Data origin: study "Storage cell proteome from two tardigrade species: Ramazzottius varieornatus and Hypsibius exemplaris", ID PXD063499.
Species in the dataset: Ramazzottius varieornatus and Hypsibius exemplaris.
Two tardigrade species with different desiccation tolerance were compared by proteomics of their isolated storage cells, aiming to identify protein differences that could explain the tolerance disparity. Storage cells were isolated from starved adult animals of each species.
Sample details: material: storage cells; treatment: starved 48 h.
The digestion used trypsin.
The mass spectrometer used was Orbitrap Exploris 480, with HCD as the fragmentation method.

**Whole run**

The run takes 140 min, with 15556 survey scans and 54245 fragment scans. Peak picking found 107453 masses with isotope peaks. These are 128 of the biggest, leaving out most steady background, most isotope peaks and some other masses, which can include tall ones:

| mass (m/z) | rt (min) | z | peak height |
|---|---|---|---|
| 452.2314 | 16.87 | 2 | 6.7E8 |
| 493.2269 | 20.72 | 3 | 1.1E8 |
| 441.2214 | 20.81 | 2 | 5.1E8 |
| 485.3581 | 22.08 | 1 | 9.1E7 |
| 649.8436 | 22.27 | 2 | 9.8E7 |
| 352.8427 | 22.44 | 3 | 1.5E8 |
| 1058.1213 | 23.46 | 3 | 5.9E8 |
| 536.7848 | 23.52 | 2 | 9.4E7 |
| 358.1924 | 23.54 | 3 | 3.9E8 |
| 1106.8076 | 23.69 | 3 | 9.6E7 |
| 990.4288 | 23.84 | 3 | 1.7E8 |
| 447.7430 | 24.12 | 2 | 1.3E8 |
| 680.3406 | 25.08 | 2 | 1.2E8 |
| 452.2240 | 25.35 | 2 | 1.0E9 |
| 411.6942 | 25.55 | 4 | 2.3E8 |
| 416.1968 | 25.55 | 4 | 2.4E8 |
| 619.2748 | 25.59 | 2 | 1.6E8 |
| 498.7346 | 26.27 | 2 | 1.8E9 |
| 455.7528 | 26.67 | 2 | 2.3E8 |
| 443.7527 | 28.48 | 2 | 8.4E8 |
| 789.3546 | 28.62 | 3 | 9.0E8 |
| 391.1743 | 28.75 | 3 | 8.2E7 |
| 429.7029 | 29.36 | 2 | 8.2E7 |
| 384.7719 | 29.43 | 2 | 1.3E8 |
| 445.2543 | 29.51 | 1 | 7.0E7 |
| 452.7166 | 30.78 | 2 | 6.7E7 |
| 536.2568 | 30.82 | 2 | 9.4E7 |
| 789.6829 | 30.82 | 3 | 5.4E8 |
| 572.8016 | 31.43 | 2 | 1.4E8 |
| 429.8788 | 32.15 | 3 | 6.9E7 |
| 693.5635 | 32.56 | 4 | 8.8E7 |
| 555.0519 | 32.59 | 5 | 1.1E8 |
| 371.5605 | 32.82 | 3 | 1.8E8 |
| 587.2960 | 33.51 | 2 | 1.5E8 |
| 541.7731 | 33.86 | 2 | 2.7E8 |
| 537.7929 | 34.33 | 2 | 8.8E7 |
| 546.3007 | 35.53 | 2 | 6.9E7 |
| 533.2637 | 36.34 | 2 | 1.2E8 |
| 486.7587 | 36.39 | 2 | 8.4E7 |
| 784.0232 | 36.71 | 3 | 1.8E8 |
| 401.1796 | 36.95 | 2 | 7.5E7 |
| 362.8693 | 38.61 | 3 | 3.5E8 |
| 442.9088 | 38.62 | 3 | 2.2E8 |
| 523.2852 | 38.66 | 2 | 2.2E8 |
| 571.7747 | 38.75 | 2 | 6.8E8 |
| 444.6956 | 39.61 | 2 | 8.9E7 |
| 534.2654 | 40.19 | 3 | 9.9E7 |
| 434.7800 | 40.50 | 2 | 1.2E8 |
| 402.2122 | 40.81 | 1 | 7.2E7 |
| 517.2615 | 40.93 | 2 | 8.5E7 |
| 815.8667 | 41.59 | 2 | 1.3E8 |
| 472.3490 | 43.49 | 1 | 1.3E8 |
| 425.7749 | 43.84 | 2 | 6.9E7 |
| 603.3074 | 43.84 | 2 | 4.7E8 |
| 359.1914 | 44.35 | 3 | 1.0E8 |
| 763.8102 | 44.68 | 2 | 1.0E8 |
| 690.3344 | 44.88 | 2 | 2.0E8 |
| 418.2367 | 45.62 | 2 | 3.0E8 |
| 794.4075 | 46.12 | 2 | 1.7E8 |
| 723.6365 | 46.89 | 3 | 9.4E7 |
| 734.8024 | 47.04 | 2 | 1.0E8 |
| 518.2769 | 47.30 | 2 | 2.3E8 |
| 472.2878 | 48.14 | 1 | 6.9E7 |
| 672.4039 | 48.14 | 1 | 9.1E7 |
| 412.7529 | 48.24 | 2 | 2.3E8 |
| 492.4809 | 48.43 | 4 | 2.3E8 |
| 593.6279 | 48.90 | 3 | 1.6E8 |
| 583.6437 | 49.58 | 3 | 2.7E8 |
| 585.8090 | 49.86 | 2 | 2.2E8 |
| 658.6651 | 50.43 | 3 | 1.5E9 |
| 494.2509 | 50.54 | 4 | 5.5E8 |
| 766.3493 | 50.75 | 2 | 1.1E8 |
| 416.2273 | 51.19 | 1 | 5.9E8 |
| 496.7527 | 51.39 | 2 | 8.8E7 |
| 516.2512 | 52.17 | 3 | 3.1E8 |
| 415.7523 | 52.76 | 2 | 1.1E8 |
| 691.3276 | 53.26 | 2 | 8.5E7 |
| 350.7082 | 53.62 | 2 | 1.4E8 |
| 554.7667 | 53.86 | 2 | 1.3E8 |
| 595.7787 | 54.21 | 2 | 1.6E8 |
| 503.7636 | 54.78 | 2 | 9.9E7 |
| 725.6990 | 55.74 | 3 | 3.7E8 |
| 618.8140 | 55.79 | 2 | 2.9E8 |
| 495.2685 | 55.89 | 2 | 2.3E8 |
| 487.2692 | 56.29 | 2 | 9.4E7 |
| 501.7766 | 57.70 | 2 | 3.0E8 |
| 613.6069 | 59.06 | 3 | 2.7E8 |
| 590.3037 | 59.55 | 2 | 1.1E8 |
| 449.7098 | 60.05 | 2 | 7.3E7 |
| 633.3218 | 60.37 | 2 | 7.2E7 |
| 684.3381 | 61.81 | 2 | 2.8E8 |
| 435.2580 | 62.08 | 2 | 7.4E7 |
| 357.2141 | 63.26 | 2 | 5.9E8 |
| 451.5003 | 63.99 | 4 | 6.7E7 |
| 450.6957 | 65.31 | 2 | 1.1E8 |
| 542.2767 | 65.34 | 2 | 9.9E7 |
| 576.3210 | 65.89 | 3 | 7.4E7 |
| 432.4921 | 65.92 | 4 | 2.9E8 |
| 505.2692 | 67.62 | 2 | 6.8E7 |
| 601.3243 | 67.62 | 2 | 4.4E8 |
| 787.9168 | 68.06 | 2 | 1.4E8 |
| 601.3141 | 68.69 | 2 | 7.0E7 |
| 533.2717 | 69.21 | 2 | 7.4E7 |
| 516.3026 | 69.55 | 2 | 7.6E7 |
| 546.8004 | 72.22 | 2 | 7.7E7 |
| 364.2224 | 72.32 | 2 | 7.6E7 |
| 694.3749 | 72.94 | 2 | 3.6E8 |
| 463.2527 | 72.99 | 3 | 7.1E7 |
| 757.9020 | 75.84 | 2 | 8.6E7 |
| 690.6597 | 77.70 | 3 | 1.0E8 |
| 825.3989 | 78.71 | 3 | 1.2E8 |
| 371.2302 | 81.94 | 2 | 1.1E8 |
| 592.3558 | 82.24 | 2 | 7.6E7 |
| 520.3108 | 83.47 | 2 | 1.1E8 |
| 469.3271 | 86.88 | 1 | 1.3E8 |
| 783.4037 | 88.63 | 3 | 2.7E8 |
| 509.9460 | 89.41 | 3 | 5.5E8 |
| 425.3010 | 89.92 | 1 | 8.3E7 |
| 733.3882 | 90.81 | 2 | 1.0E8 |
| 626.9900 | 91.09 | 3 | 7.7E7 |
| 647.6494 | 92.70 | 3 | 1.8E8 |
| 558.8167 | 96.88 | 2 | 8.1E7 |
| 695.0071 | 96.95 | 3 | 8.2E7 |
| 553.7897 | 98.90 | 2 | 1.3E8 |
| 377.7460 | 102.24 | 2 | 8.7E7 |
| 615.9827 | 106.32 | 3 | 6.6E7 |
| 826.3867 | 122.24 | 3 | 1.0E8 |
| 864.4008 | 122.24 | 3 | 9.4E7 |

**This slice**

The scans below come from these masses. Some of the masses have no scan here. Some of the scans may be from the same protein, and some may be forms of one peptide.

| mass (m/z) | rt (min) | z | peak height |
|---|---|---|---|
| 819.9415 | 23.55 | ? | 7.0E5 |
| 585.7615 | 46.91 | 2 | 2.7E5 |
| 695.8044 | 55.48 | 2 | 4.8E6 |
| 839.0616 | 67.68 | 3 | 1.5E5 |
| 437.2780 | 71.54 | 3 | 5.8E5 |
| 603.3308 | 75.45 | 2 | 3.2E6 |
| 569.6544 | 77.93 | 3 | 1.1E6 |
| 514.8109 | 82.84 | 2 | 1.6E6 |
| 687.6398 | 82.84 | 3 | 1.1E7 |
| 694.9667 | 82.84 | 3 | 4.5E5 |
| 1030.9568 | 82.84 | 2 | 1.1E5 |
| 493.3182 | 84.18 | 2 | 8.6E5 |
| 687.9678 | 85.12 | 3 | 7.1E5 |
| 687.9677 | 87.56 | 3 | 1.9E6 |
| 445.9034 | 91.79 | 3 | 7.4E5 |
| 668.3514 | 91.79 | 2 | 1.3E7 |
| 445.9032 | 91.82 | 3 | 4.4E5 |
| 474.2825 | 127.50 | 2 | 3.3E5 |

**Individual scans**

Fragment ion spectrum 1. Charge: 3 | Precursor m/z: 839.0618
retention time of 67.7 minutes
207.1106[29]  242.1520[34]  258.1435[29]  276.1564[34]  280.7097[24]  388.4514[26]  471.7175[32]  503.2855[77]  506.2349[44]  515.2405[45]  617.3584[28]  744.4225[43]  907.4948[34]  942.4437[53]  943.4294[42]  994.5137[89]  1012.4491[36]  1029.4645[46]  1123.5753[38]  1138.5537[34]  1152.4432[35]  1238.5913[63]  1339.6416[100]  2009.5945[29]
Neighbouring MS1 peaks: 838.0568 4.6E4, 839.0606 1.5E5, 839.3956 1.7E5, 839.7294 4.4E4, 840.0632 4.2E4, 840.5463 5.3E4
ID: IQGRDSNGNSFTDESYQINIEK (99%)
Ions assigned:
y11 1339.64
y8 994.51
y4 503.29
y10 1238.59
b9 942.44
b10 1029.46
b10^2 515.24
b10-H2O^2 506.23
y6 744.42
y9 1123.58
b10-NH3 1012.45
b2 242.15
y2 276.16
y7 907.49
b9^2 471.72
y2-H2O 258.14

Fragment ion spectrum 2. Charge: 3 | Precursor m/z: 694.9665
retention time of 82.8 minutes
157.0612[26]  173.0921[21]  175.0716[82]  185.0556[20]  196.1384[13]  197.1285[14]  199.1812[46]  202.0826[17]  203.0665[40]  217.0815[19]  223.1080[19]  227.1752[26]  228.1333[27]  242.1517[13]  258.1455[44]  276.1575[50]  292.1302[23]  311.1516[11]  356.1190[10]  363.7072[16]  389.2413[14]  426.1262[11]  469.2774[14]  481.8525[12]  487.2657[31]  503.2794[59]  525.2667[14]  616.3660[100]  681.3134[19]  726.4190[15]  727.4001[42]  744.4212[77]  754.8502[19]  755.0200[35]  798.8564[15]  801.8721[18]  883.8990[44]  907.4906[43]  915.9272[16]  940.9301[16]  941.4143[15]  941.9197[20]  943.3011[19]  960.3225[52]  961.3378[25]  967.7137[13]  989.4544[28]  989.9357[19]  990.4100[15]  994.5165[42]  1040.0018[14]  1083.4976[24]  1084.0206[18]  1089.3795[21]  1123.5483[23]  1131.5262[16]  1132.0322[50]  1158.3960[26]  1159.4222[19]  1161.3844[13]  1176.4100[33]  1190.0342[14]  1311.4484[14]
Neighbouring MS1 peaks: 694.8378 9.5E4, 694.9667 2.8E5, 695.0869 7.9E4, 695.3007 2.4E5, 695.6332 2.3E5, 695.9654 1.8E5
Against scan 1, the neutral mass is about 432.29 Da lighter. The peaks in common include that scan's y2, y4, y6, y7 and y8.
ID: DSNGNSFTDESYQINIEK, carrying a sodium ion in place of a proton (+21.982 Da) at an undetermined site (90%)
Ions assigned:
y5 616.37
a2 175.07
y6 744.42
y4 503.28
b9 960.32
y2 276.16
y2-H2O 258.15
y15^2 883.90
y7 907.49
y6-NH3 727.40
y8 994.52
b2 203.07
b11 1176.41
internal IN 228.13
b11-H2O 1158.40
internal YQ 292.13
y9 1123.55
b10 1089.38
b2-H2O 185.06
internal ES 217.08
y11^2 681.31
y12^2 754.85
b9-NH3 943.30
internal SN 202.08
y6-H2O^2 363.71
y16^2 940.93
y6-H2O 726.42
internal QINI 469.28
y3 389.24
internal QI 242.15
b4-H2O 356.12

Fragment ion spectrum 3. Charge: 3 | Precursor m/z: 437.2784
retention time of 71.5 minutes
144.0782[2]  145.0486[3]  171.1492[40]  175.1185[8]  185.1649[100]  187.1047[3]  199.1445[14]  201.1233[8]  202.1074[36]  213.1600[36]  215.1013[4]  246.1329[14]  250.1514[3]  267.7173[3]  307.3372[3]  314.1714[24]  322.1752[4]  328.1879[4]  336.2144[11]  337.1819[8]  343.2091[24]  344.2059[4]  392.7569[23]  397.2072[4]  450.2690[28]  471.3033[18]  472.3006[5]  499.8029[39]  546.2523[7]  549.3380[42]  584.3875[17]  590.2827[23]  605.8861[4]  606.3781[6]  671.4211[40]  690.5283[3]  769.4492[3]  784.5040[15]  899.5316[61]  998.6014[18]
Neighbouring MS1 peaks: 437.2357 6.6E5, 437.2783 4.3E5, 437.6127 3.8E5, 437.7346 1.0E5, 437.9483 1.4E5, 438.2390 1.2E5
ID: VIVVDLSLKPAR (99%)
Ions assigned:
a2 185.16
y8 899.53
y10^2 549.34
internal VV-CO 171.15
y6 671.42
y9^2 499.80
b2 213.16
y8^2 450.27
y3 343.21
internal VVD 314.17
y7^2 392.76
y4 471.30
y9 998.60
y5 584.39
y7 784.50
internal VV 199.14
y6^2 336.21
internal LS 201.12
y1 175.12
internal VDL 328.19
y11^2 605.89
internal VD 215.10

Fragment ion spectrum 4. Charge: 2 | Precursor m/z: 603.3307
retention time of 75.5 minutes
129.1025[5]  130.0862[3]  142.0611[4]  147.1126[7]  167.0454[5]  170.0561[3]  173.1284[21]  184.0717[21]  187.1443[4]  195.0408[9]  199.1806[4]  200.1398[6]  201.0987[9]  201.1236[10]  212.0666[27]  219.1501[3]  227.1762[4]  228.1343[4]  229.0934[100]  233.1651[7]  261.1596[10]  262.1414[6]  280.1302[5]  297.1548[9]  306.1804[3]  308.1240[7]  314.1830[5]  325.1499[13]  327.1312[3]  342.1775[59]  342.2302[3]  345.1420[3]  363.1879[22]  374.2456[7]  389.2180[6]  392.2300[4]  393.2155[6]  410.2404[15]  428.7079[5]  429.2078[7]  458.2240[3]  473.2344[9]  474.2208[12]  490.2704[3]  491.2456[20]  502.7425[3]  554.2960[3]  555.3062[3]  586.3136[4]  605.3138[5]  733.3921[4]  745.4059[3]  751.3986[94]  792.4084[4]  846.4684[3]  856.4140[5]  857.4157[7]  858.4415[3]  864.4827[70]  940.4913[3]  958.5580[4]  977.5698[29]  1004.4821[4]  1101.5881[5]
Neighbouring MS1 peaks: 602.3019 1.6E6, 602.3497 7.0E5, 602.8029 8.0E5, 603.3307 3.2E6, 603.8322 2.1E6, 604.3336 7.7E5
ID: NNLIFIQTDK (99%)
Ions assigned:
b2 229.09
y6 751.40
y7 864.48
b3 342.18
y8 977.57
b2-NH3 212.07
y3 363.19
y4 491.25
b3-NH3 325.15
y4-NH3 474.22
internal IF 261.16
a2 201.10
y4-H2O 473.23
internal LIF 374.25
internal IF-CO 233.17
y1 147.11
internal NL-CO 200.14
internal FIQ 389.22
y2 262.14
y1-H2O 129.10
a3 314.18
internal LI-CO 199.18
internal LI 227.18
internal NL 228.13
y6-H2O 733.39
internal QTD 345.14
y1-NH3 130.09
y7-H2O 846.47
internal IQTD 458.22
internal QTD-H2O 327.13

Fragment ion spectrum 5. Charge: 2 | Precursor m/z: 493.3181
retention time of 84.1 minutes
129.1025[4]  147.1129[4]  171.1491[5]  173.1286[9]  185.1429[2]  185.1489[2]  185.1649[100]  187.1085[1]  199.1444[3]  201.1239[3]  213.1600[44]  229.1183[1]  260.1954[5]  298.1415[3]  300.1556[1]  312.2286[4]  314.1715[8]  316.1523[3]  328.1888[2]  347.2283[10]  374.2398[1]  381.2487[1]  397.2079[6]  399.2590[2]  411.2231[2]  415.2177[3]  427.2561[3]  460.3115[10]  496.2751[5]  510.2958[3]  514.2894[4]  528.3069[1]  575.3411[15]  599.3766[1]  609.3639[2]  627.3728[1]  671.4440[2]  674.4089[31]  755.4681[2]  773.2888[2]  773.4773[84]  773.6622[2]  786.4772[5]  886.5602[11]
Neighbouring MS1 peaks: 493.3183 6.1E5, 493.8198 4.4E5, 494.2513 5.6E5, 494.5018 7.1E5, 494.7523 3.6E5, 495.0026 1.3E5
Compared with scan 3, this peptide measures about 324.19 Da lighter. Recurring here: scan 3's b2. Shifted by that mass: that scan's y4 to 147.11 (y1 here), y5 to 260.20 (y2 here), y6 to 347.23 (y3 here), y7 to 460.31 (y4 here), y8 to 575.34 (y5 here).
ID: VIVVDLSLK (99%)
Ions assigned:
a2 185.16
y7 773.48
b2 213.16
y6 674.41
y5 575.34
y8 886.56
y3 347.23
y4 460.31
internal LS-CO 173.13
internal VVD 314.17
y2 260.20
internal VV-CO 171.15
y1 147.11
y1-H2O 129.10
b3 312.23
internal LS 201.12
internal DLS 316.15
internal VDLS 415.22
internal IVVD 427.26
internal VV 199.14
internal DLS-H2O 298.14
y7-H2O 755.47
internal VDL 328.19
internal DL 229.12

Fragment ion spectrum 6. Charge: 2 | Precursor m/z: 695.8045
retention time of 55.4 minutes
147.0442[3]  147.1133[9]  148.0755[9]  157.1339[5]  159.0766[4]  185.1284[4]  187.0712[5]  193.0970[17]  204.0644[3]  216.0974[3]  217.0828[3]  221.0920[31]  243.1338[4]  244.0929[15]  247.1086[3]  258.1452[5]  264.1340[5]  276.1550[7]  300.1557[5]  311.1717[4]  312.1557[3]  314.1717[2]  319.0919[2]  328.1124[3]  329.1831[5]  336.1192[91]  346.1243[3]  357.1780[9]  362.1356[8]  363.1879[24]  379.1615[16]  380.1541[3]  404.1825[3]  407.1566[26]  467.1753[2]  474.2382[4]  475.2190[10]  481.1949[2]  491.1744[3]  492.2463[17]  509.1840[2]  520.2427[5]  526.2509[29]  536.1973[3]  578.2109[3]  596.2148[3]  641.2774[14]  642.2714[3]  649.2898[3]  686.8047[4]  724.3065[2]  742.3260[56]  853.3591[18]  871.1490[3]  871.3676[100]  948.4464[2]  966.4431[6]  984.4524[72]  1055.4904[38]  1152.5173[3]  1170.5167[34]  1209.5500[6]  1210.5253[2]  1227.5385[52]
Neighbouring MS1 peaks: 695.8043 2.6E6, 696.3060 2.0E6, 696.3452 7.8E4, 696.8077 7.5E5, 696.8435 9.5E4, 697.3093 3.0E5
ID: YGDALETDYSEK (99%)
Ions assigned:
y7 871.37
b3 336.12
y8 984.45
y6 742.33
y11 1227.54
y9 1055.49
y10 1170.52
b2 221.09
y4 526.25
b4 407.16
y3 363.19
y7-H2O 853.36
a2 193.10
a5 492.25
a4 379.16
internal GDA 244.09
y5 641.28
internal GDAL 357.18
y1 147.11
y2 276.16
y8-H2O 966.44
internal AL-CO 157.13
b5 520.24
internal DA 187.07
internal DAL 300.16
y2-H2O 258.15
internal AL 185.13
internal DA-CO 159.08
precursor-H2O^2 686.80
internal LE 243.13
b6 649.29
internal TD 217.08
internal ETD 346.12
internal ETD-H2O 328.11
internal ALE 314.17
internal TDYS 467.18

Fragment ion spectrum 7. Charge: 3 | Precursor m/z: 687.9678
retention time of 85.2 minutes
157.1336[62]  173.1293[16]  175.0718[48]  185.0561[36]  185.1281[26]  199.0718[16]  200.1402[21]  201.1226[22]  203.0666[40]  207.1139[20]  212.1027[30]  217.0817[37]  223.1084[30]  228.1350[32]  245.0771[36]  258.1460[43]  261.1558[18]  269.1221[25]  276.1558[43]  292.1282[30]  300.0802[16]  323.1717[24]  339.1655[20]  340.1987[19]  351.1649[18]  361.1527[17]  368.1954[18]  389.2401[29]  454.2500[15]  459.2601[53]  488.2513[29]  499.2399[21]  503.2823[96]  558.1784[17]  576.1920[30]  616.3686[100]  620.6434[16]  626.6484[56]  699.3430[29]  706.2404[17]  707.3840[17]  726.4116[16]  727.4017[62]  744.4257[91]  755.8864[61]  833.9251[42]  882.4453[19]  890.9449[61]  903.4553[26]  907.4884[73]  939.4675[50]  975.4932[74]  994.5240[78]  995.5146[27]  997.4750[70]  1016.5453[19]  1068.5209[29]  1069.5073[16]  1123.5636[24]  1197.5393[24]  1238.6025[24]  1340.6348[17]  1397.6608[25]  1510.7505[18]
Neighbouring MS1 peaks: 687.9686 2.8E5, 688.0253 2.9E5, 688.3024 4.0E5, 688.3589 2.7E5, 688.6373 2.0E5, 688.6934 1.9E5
Against scan 2, this peptide measures about 21.00 Da lighter. Recurring here: scan 2's y2, y3, y4, y5, y6, y7, y8 and y9.
ID: DSN[Deamidated]GNSFTDESYQINIEK (85%); or another sequence or form (15%)
Ions assigned:
y5 616.37
y4 503.28
y6 744.43
y8 994.52
y7 907.49
y6-NH3 727.40
a2 175.07
y2-H2O 258.15
y2 276.16
b2 203.07
internal TD 217.08
b2-H2O 185.06
internal DE 245.08
internal IN 228.14
b6 576.19
internal YQ 292.13
y3 389.24
y9 1123.56
y10 1238.60
internal IN-CO 200.14
b6-H2O 558.18
b7-NH3 706.24
y6-H2O 726.41
internal TD-H2O 199.07
b3-H2O 300.08
y7^2 454.25

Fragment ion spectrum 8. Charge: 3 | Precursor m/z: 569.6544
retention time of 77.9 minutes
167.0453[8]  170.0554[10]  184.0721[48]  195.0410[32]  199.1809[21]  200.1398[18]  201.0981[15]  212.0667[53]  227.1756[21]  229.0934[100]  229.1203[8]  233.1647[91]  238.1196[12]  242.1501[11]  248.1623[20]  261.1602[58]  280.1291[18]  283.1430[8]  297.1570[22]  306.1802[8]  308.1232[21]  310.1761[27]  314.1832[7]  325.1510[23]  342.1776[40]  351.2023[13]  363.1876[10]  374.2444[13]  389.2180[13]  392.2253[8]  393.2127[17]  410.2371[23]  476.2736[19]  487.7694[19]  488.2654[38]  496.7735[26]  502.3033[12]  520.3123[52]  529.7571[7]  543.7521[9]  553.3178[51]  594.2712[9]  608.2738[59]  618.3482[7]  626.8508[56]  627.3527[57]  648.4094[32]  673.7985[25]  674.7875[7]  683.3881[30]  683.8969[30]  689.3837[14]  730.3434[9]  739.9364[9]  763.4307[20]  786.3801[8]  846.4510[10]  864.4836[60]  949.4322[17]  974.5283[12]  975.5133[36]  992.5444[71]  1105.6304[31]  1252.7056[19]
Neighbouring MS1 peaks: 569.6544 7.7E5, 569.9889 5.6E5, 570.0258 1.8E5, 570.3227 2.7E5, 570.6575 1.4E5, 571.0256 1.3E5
Compared with scan 4, this peptide measures about 501.29 Da heavier. The peaks in common include scan 4's b2 and b3. Shifted by that mass: scan 4's y1 to 648.41 (y5 here), y2 to 763.43 (y6 here), y3 to 864.48 (y7 here), y4 to 992.54 (y8 here), y6 to 1252.71 (y10 here).
ID: NNLIFIQTDKPLYK (99%)
Ions assigned:
b2 229.09
internal IF-CO 233.16
y8 992.54
y7 864.48
internal IF 261.16
y10^2 isotope 627.35
y10^2 626.85
b2-NH3 212.07
y4 520.31
y9^2 553.32
b3 342.18
y8-NH3^2 488.27
y8-NH3 975.51
y5 648.41
y9 1105.63
y11^2 683.39
y2 310.18
y8^2 496.77
b3-NH3 325.15
internal LI-CO 199.18
internal LI 227.18
y6 763.43
y8-H2O^2 487.77
y10 1252.71
a2 201.10
internal FIQ 389.22
internal LIF 374.24
y4-H2O 502.30
y8-H2O 974.53
internal IQ 242.15
y12^2 739.94
a3 314.18
Likely also present: TREGNDLYHEMIEGGVIDTK, 4+, precursor 570.03. Ions: y2 248.16, y3 363.19, y4 476.27, y7 689.38, b7 786.38, b8 949.43

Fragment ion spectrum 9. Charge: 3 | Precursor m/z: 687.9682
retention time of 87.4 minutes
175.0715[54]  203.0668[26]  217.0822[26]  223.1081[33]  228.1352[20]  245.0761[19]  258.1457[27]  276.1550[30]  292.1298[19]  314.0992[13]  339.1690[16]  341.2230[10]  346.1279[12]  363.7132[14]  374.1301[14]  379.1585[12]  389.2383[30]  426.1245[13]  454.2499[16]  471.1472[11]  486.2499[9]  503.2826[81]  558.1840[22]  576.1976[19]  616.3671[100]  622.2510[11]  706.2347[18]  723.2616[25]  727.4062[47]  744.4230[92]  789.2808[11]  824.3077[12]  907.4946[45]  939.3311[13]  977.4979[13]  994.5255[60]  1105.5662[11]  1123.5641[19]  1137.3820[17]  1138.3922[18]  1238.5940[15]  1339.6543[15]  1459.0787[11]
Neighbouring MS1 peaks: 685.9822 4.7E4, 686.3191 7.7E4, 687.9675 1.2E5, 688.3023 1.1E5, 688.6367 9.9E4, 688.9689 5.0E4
Same precursor as scan 7, but 2 min later. Shared peaks include scan 7's y4, y5, y6, y7, y7^2, y8, y9 and y10.
ID: DSN[Deamidated]GNSFTDESYQINIEK (55%); or DSNGN[Deamidated]SFTDESYQINIEK (40%)
Ions assigned, assuming the first:
y5 616.37
y6 744.42
y4 503.28
y8 994.53
a2 175.07
y6-NH3 727.41
y7 907.49
y3 389.24
y2 276.16
y2-H2O 258.15
internal TD 217.08
b2 203.07
b7 723.26
b6-H2O 558.18
internal IN 228.14
internal DE 245.08
y9 1123.56
b6 576.20
internal YQ 292.13
b11-NH3 1138.39
b7-NH3 706.23
b11-H2O 1137.38
y7^2 454.25
y10 1238.59
y11 1339.65
internal SN[Deamidated]GN 374.13
y6-H2O^2 363.71
b9 939.33
y8-NH3 977.50
b8 824.31
internal TDE 346.13
y9-H2O 1105.57
b5-H2O 471.15
y4-NH3 486.25

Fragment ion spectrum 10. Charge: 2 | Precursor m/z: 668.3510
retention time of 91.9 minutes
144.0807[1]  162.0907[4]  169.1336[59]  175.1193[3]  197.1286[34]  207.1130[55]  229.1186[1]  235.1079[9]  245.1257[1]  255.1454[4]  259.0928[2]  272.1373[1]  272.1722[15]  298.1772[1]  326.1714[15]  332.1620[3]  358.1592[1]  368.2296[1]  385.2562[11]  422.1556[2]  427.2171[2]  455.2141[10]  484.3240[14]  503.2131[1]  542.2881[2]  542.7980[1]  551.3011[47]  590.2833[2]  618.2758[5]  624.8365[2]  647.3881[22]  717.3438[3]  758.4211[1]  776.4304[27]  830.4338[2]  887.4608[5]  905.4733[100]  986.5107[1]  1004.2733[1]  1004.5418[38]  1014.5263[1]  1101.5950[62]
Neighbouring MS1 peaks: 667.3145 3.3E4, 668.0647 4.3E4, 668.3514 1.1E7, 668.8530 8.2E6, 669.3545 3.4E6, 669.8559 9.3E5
ID: SFPVEEYVLPR (99%)
Ions assigned:
y7 905.47
y9 1101.60
internal PV-CO 169.13
a2 207.11
y9^2 551.30
y8 1004.54
internal PV 197.13
y6 776.43
y5 647.39
internal PVE 326.17
y2 272.17
y4 484.32
y3 385.26
internal PVEE 455.21
b2 235.11
y7-H2O 887.46
internal PVEEY 618.28
y2-NH3 255.15
b3 332.16
y1 175.12
internal PVEEYV 717.34
internal EE 259.09
internal EEY 422.16
y10^2 624.84
y3-NH3 368.23
y6-H2O 758.42
internal VE 229.12
internal VEE 358.16

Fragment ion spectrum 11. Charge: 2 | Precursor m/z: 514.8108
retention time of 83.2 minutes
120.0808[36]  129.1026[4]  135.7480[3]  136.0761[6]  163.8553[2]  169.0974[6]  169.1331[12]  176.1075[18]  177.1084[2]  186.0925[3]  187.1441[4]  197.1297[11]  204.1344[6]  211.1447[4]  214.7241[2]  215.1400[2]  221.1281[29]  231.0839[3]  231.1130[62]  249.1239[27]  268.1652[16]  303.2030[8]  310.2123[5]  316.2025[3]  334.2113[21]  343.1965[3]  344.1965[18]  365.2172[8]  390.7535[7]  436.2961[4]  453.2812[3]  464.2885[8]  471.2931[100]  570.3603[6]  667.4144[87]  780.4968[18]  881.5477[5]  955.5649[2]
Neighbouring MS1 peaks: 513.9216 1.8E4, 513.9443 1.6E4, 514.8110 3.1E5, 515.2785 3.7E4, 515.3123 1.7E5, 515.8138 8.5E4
ID: FTLPVPAVGK (99%)
Ions assigned:
y5 471.29
y7 667.41
b2-H2O 231.11
F immonium 120.08
a2 221.13
b2 249.12
y7^2 334.21
y8 780.50
b3-H2O 344.20
internal VPA 268.17
internal PV-CO 169.13
internal PV 197.13
internal PVPAV 464.29
y3 303.20
internal PVPA 365.22
y8^2 390.75
y2 204.13
y6 570.36
internal PA 169.10
y9 881.55
internal LPV 310.21
internal TL-CO 187.14
y1-H2O 129.10
internal LP 211.14
internal TL 215.14

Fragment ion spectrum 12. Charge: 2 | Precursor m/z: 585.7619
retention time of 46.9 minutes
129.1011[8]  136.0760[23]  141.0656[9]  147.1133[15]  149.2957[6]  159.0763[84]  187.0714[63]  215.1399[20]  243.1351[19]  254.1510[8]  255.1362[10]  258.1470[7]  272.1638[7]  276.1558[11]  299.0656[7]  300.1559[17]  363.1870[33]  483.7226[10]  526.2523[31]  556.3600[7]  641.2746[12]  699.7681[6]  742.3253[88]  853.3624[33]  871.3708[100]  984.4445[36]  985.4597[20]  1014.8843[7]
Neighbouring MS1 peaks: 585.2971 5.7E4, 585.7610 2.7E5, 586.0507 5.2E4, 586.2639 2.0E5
Compared with scan 6, this peptide measures about 220.09 Da lighter. Recurring here: scan 6's y1, y2, y3, y4, y5, y6, y7 and y8. Shifted by that mass: scan 6's b4 to 187.07 (b2 here), b5 to 300.16 (b3 here).
ID: DALETDYSEK (99%)
Ions assigned:
y7 871.37
y6 742.33
a2 159.08
b2 187.07
y8 984.44
y7-H2O 853.36
y3 363.19
y4 526.25
Y immonium 136.08
internal LE-CO 215.14
internal LE 243.14
b3 300.16
y1 147.11
y5 641.27
y2 276.16
y8-H2O^2 483.72
y1-H2O 129.10
y2-H2O 258.15
a3 272.16

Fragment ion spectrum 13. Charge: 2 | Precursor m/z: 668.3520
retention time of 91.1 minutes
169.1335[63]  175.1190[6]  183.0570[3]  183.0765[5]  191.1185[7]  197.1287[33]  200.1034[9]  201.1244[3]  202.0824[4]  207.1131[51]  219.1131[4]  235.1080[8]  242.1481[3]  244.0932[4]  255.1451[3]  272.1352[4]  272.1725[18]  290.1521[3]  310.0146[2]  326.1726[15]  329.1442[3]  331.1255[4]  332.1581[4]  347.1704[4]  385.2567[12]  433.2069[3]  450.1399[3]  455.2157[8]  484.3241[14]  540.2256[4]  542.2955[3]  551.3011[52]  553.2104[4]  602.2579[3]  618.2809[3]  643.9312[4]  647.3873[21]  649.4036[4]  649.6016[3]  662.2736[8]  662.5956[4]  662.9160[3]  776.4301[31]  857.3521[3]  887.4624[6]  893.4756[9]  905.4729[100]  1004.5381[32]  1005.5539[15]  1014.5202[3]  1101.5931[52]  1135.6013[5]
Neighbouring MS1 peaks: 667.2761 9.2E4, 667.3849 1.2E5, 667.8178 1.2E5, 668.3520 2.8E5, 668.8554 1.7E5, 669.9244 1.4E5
The same precursor as scan 10. Shared peaks include scan 10's y3, y4, y5, y6, y7, y8, y9 and y9^2.
ID: SFPVEEYVLPR (99%)
Ions assigned:
y7 905.47
internal PV-CO 169.13
y9 1101.59
y9^2 551.30
a2 207.11
internal PV 197.13
y8 1004.54
y6 776.43
y5 647.39
y2 272.17
internal PVE 326.17
y4 484.32
y3 385.26
b2 235.11
internal PVEE 455.22
y7-H2O 887.46
y1 175.12
b3 332.16
internal PVEEY 618.28
y2-NH3 255.15
y9-H2O^2 542.30

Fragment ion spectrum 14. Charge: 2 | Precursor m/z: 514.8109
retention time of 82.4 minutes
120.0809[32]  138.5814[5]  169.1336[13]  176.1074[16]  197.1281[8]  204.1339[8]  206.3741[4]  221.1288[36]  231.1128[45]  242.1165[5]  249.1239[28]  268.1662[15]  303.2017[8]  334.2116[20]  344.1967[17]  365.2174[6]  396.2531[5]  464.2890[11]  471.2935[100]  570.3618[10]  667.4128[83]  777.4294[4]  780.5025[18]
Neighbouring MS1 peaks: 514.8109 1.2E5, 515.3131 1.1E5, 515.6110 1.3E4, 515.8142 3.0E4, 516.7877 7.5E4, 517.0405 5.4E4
The same precursor as scan 11. The peaks in common include that scan's b2, y2, y3, y5, y6, y7, y7^2 and y8.
ID: FTLPVPAVGK (99%)
Ions assigned:
y5 471.29
y7 667.41
b2-H2O 231.11
a2 221.13
F immonium 120.08
b2 249.12
y7^2 334.21
y8 780.50
b3-H2O 344.20
internal VPA 268.17
internal PV-CO 169.13
internal PVPAV 464.29
y6 570.36
internal PV 197.13
y3 303.20
y2 204.13
internal PVPA 365.22

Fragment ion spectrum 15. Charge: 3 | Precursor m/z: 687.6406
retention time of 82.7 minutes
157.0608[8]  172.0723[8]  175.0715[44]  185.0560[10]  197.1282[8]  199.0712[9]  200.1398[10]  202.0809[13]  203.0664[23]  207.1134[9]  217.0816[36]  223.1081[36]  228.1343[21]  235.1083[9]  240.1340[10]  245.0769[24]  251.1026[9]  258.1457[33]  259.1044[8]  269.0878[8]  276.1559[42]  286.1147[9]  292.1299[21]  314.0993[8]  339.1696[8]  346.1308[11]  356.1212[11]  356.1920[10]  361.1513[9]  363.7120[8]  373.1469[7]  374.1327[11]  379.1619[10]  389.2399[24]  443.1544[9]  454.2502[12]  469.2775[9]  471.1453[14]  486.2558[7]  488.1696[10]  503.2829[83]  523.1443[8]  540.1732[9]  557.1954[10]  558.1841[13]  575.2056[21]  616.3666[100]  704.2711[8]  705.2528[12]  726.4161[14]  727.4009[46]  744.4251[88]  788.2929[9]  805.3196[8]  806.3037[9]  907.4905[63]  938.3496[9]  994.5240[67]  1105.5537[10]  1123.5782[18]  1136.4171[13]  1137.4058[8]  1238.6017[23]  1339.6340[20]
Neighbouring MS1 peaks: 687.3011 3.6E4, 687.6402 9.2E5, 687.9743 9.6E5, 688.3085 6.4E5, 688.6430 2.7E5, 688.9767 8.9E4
Against scan 7, this peptide measures about 0.98 Da lighter. Shared peaks include scan 7's y3, y4, y5, y6, y7, y7^2, y8 and y10. Shifted by that mass: scan 7's b6 to 575.21.
ID: DSNGNSFTDESYQINIEK (99%)
Ions assigned:
y5 616.37
y6 744.43
y4 503.28
y8 994.52
y7 907.49
y6-NH3 727.40
a2 175.07
y2 276.16
internal TD 217.08
internal SY-CO 223.11
y2-H2O 258.15
y3 389.24
internal DE 245.08
b2 203.07
y10 1238.60
internal IN 228.13
b6 575.21
internal YQ 292.13
y11 1339.63
b5-NH3 471.15
y6-H2O 726.42
b6-NH3 558.18
internal SN 202.08
b11-H2O 1136.42
y7^2 454.25
b7-NH3 705.25
b4-H2O 356.12
b4 374.13
b6-H2O 557.20
y9-H2O 1105.55
b2-H2O 185.06
internal IN-CO 200.14
internal QIN 356.19
internal SYQ 379.16
b5 488.17
internal SY 251.10
internal NGN 286.11
internal QINI 469.28
internal SYQ-H2O 361.15
internal SF 235.11
internal SF-CO 207.11
b8-NH3 806.30
internal TD-H2O 199.07
b9 938.35
b11-NH3 1137.41
internal NG 172.07
y6-H2O^2 363.71
b8-H2O 805.32
internal SNG 259.10
b7-H2O 704.27
y4-NH3 486.26
internal SNGN 373.15

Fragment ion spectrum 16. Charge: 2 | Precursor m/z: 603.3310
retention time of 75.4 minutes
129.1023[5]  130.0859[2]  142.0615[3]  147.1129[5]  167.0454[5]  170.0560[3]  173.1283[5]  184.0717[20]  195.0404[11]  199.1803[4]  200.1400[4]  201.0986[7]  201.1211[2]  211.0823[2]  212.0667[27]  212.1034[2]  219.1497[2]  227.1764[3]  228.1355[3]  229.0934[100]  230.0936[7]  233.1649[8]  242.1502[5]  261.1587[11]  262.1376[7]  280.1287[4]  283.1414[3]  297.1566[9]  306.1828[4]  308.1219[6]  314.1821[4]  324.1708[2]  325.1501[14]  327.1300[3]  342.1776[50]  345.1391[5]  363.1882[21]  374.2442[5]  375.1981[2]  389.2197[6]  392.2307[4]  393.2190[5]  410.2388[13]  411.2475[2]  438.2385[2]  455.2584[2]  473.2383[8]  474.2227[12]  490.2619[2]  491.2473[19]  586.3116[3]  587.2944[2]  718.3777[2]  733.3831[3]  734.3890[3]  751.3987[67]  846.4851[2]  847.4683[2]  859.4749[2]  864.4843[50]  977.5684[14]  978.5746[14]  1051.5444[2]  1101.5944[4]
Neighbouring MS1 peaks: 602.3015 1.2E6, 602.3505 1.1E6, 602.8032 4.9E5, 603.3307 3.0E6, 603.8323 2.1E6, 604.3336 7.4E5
The same precursor as scan 4 and at about the same time. Shared peaks include that scan's b3, y1, y2, y3, y4, y6, y7 and y8.
ID: NNLIFIQTDK (99%)
Ions assigned:
b2 229.09
y6 751.40
y7 864.48
b3 342.18
b2-NH3 212.07
y3 363.19
y4 491.25
y8 isotope 978.57
b3-NH3 325.15
y8 977.57
y4-NH3 474.22
internal IF 261.16
y4-H2O 473.24
internal IF-CO 233.16
a2 201.10
y2 262.14
internal FIQ 389.22
internal IQ 242.15
internal LIF 374.24
y1 147.11
internal QTD 345.14
y1-H2O 129.10
internal NL-CO 200.14
internal LI-CO 199.18
a3 314.18
internal NL 228.14
internal LI 227.18
y6-H2O 733.38
internal QTD-H2O 327.13
b2-H2O 211.08
b4-NH3 438.24
b3-H2O 324.17
y1-NH3 130.09
b4 455.26

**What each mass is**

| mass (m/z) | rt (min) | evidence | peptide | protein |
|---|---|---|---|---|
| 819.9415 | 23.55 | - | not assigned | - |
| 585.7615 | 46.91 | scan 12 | DALETDYSEK | TEP1-F (A0A1D1VMF5) |
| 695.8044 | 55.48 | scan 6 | YGDALETDYSEK | TEP1-F (A0A1D1VMF5) |
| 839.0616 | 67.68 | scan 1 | IQGRDSNGNSFTDESYQINIEK | TEP1-F (A0A1D1VMF5) |
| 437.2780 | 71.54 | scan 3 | VIVVDLSLKPAR | TEP1-F (A0A1D1VMF5) |
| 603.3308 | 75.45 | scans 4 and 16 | NNLIFIQTDK | TEP1-F (A0A1D1VMF5) |
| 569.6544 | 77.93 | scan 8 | NNLIFIQTDKPLYK | TEP1-F (A0A1D1VMF5) |
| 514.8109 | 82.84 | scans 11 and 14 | FTLPVPAVGK | TEP1-F (A0A1D1VMF5) |
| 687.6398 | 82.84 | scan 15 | DSNGNSFTDESYQINIEK | TEP1-F (A0A1D1VMF5) |
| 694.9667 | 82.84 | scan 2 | DSNGNSFTDESYQINIEK + a sodium ion in place of a proton (+21.982 Da) (site open) | TEP1-F (A0A1D1VMF5) |
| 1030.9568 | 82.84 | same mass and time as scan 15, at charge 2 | DSNGNSFTDESYQINIEK | TEP1-F (A0A1D1VMF5) |
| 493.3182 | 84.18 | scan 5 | VIVVDLSLK | TEP1-F (A0A1D1VMF5) |
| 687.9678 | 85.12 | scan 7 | DSN[Deamidated]GNSFTDESYQINIEK | TEP1-F (A0A1D1VMF5) |
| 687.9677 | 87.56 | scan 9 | DSN[Deamidated]GNSFTDESYQINIEK (site uncertain) | TEP1-F (A0A1D1VMF5) |
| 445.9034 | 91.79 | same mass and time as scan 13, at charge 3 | SFPVEEYVLPR | TEP1-F (A0A1D1VMF5) |
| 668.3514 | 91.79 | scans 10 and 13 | SFPVEEYVLPR | TEP1-F (A0A1D1VMF5) |
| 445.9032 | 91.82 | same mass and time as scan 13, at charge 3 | SFPVEEYVLPR | TEP1-F (A0A1D1VMF5) |
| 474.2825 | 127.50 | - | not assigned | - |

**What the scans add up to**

- Scans 1, 2, 3, 4, 5, 6, 7, 8, 9, 10, 11, 12, 13, 14, 15 and 16: 10 peptides of TEP1-F (RvY_13322, A0A1D1VMF5). These scans cover residues 86-97, 116-125, 142-163, 165-178, 187-198 and 263-273 of its 1512 residues.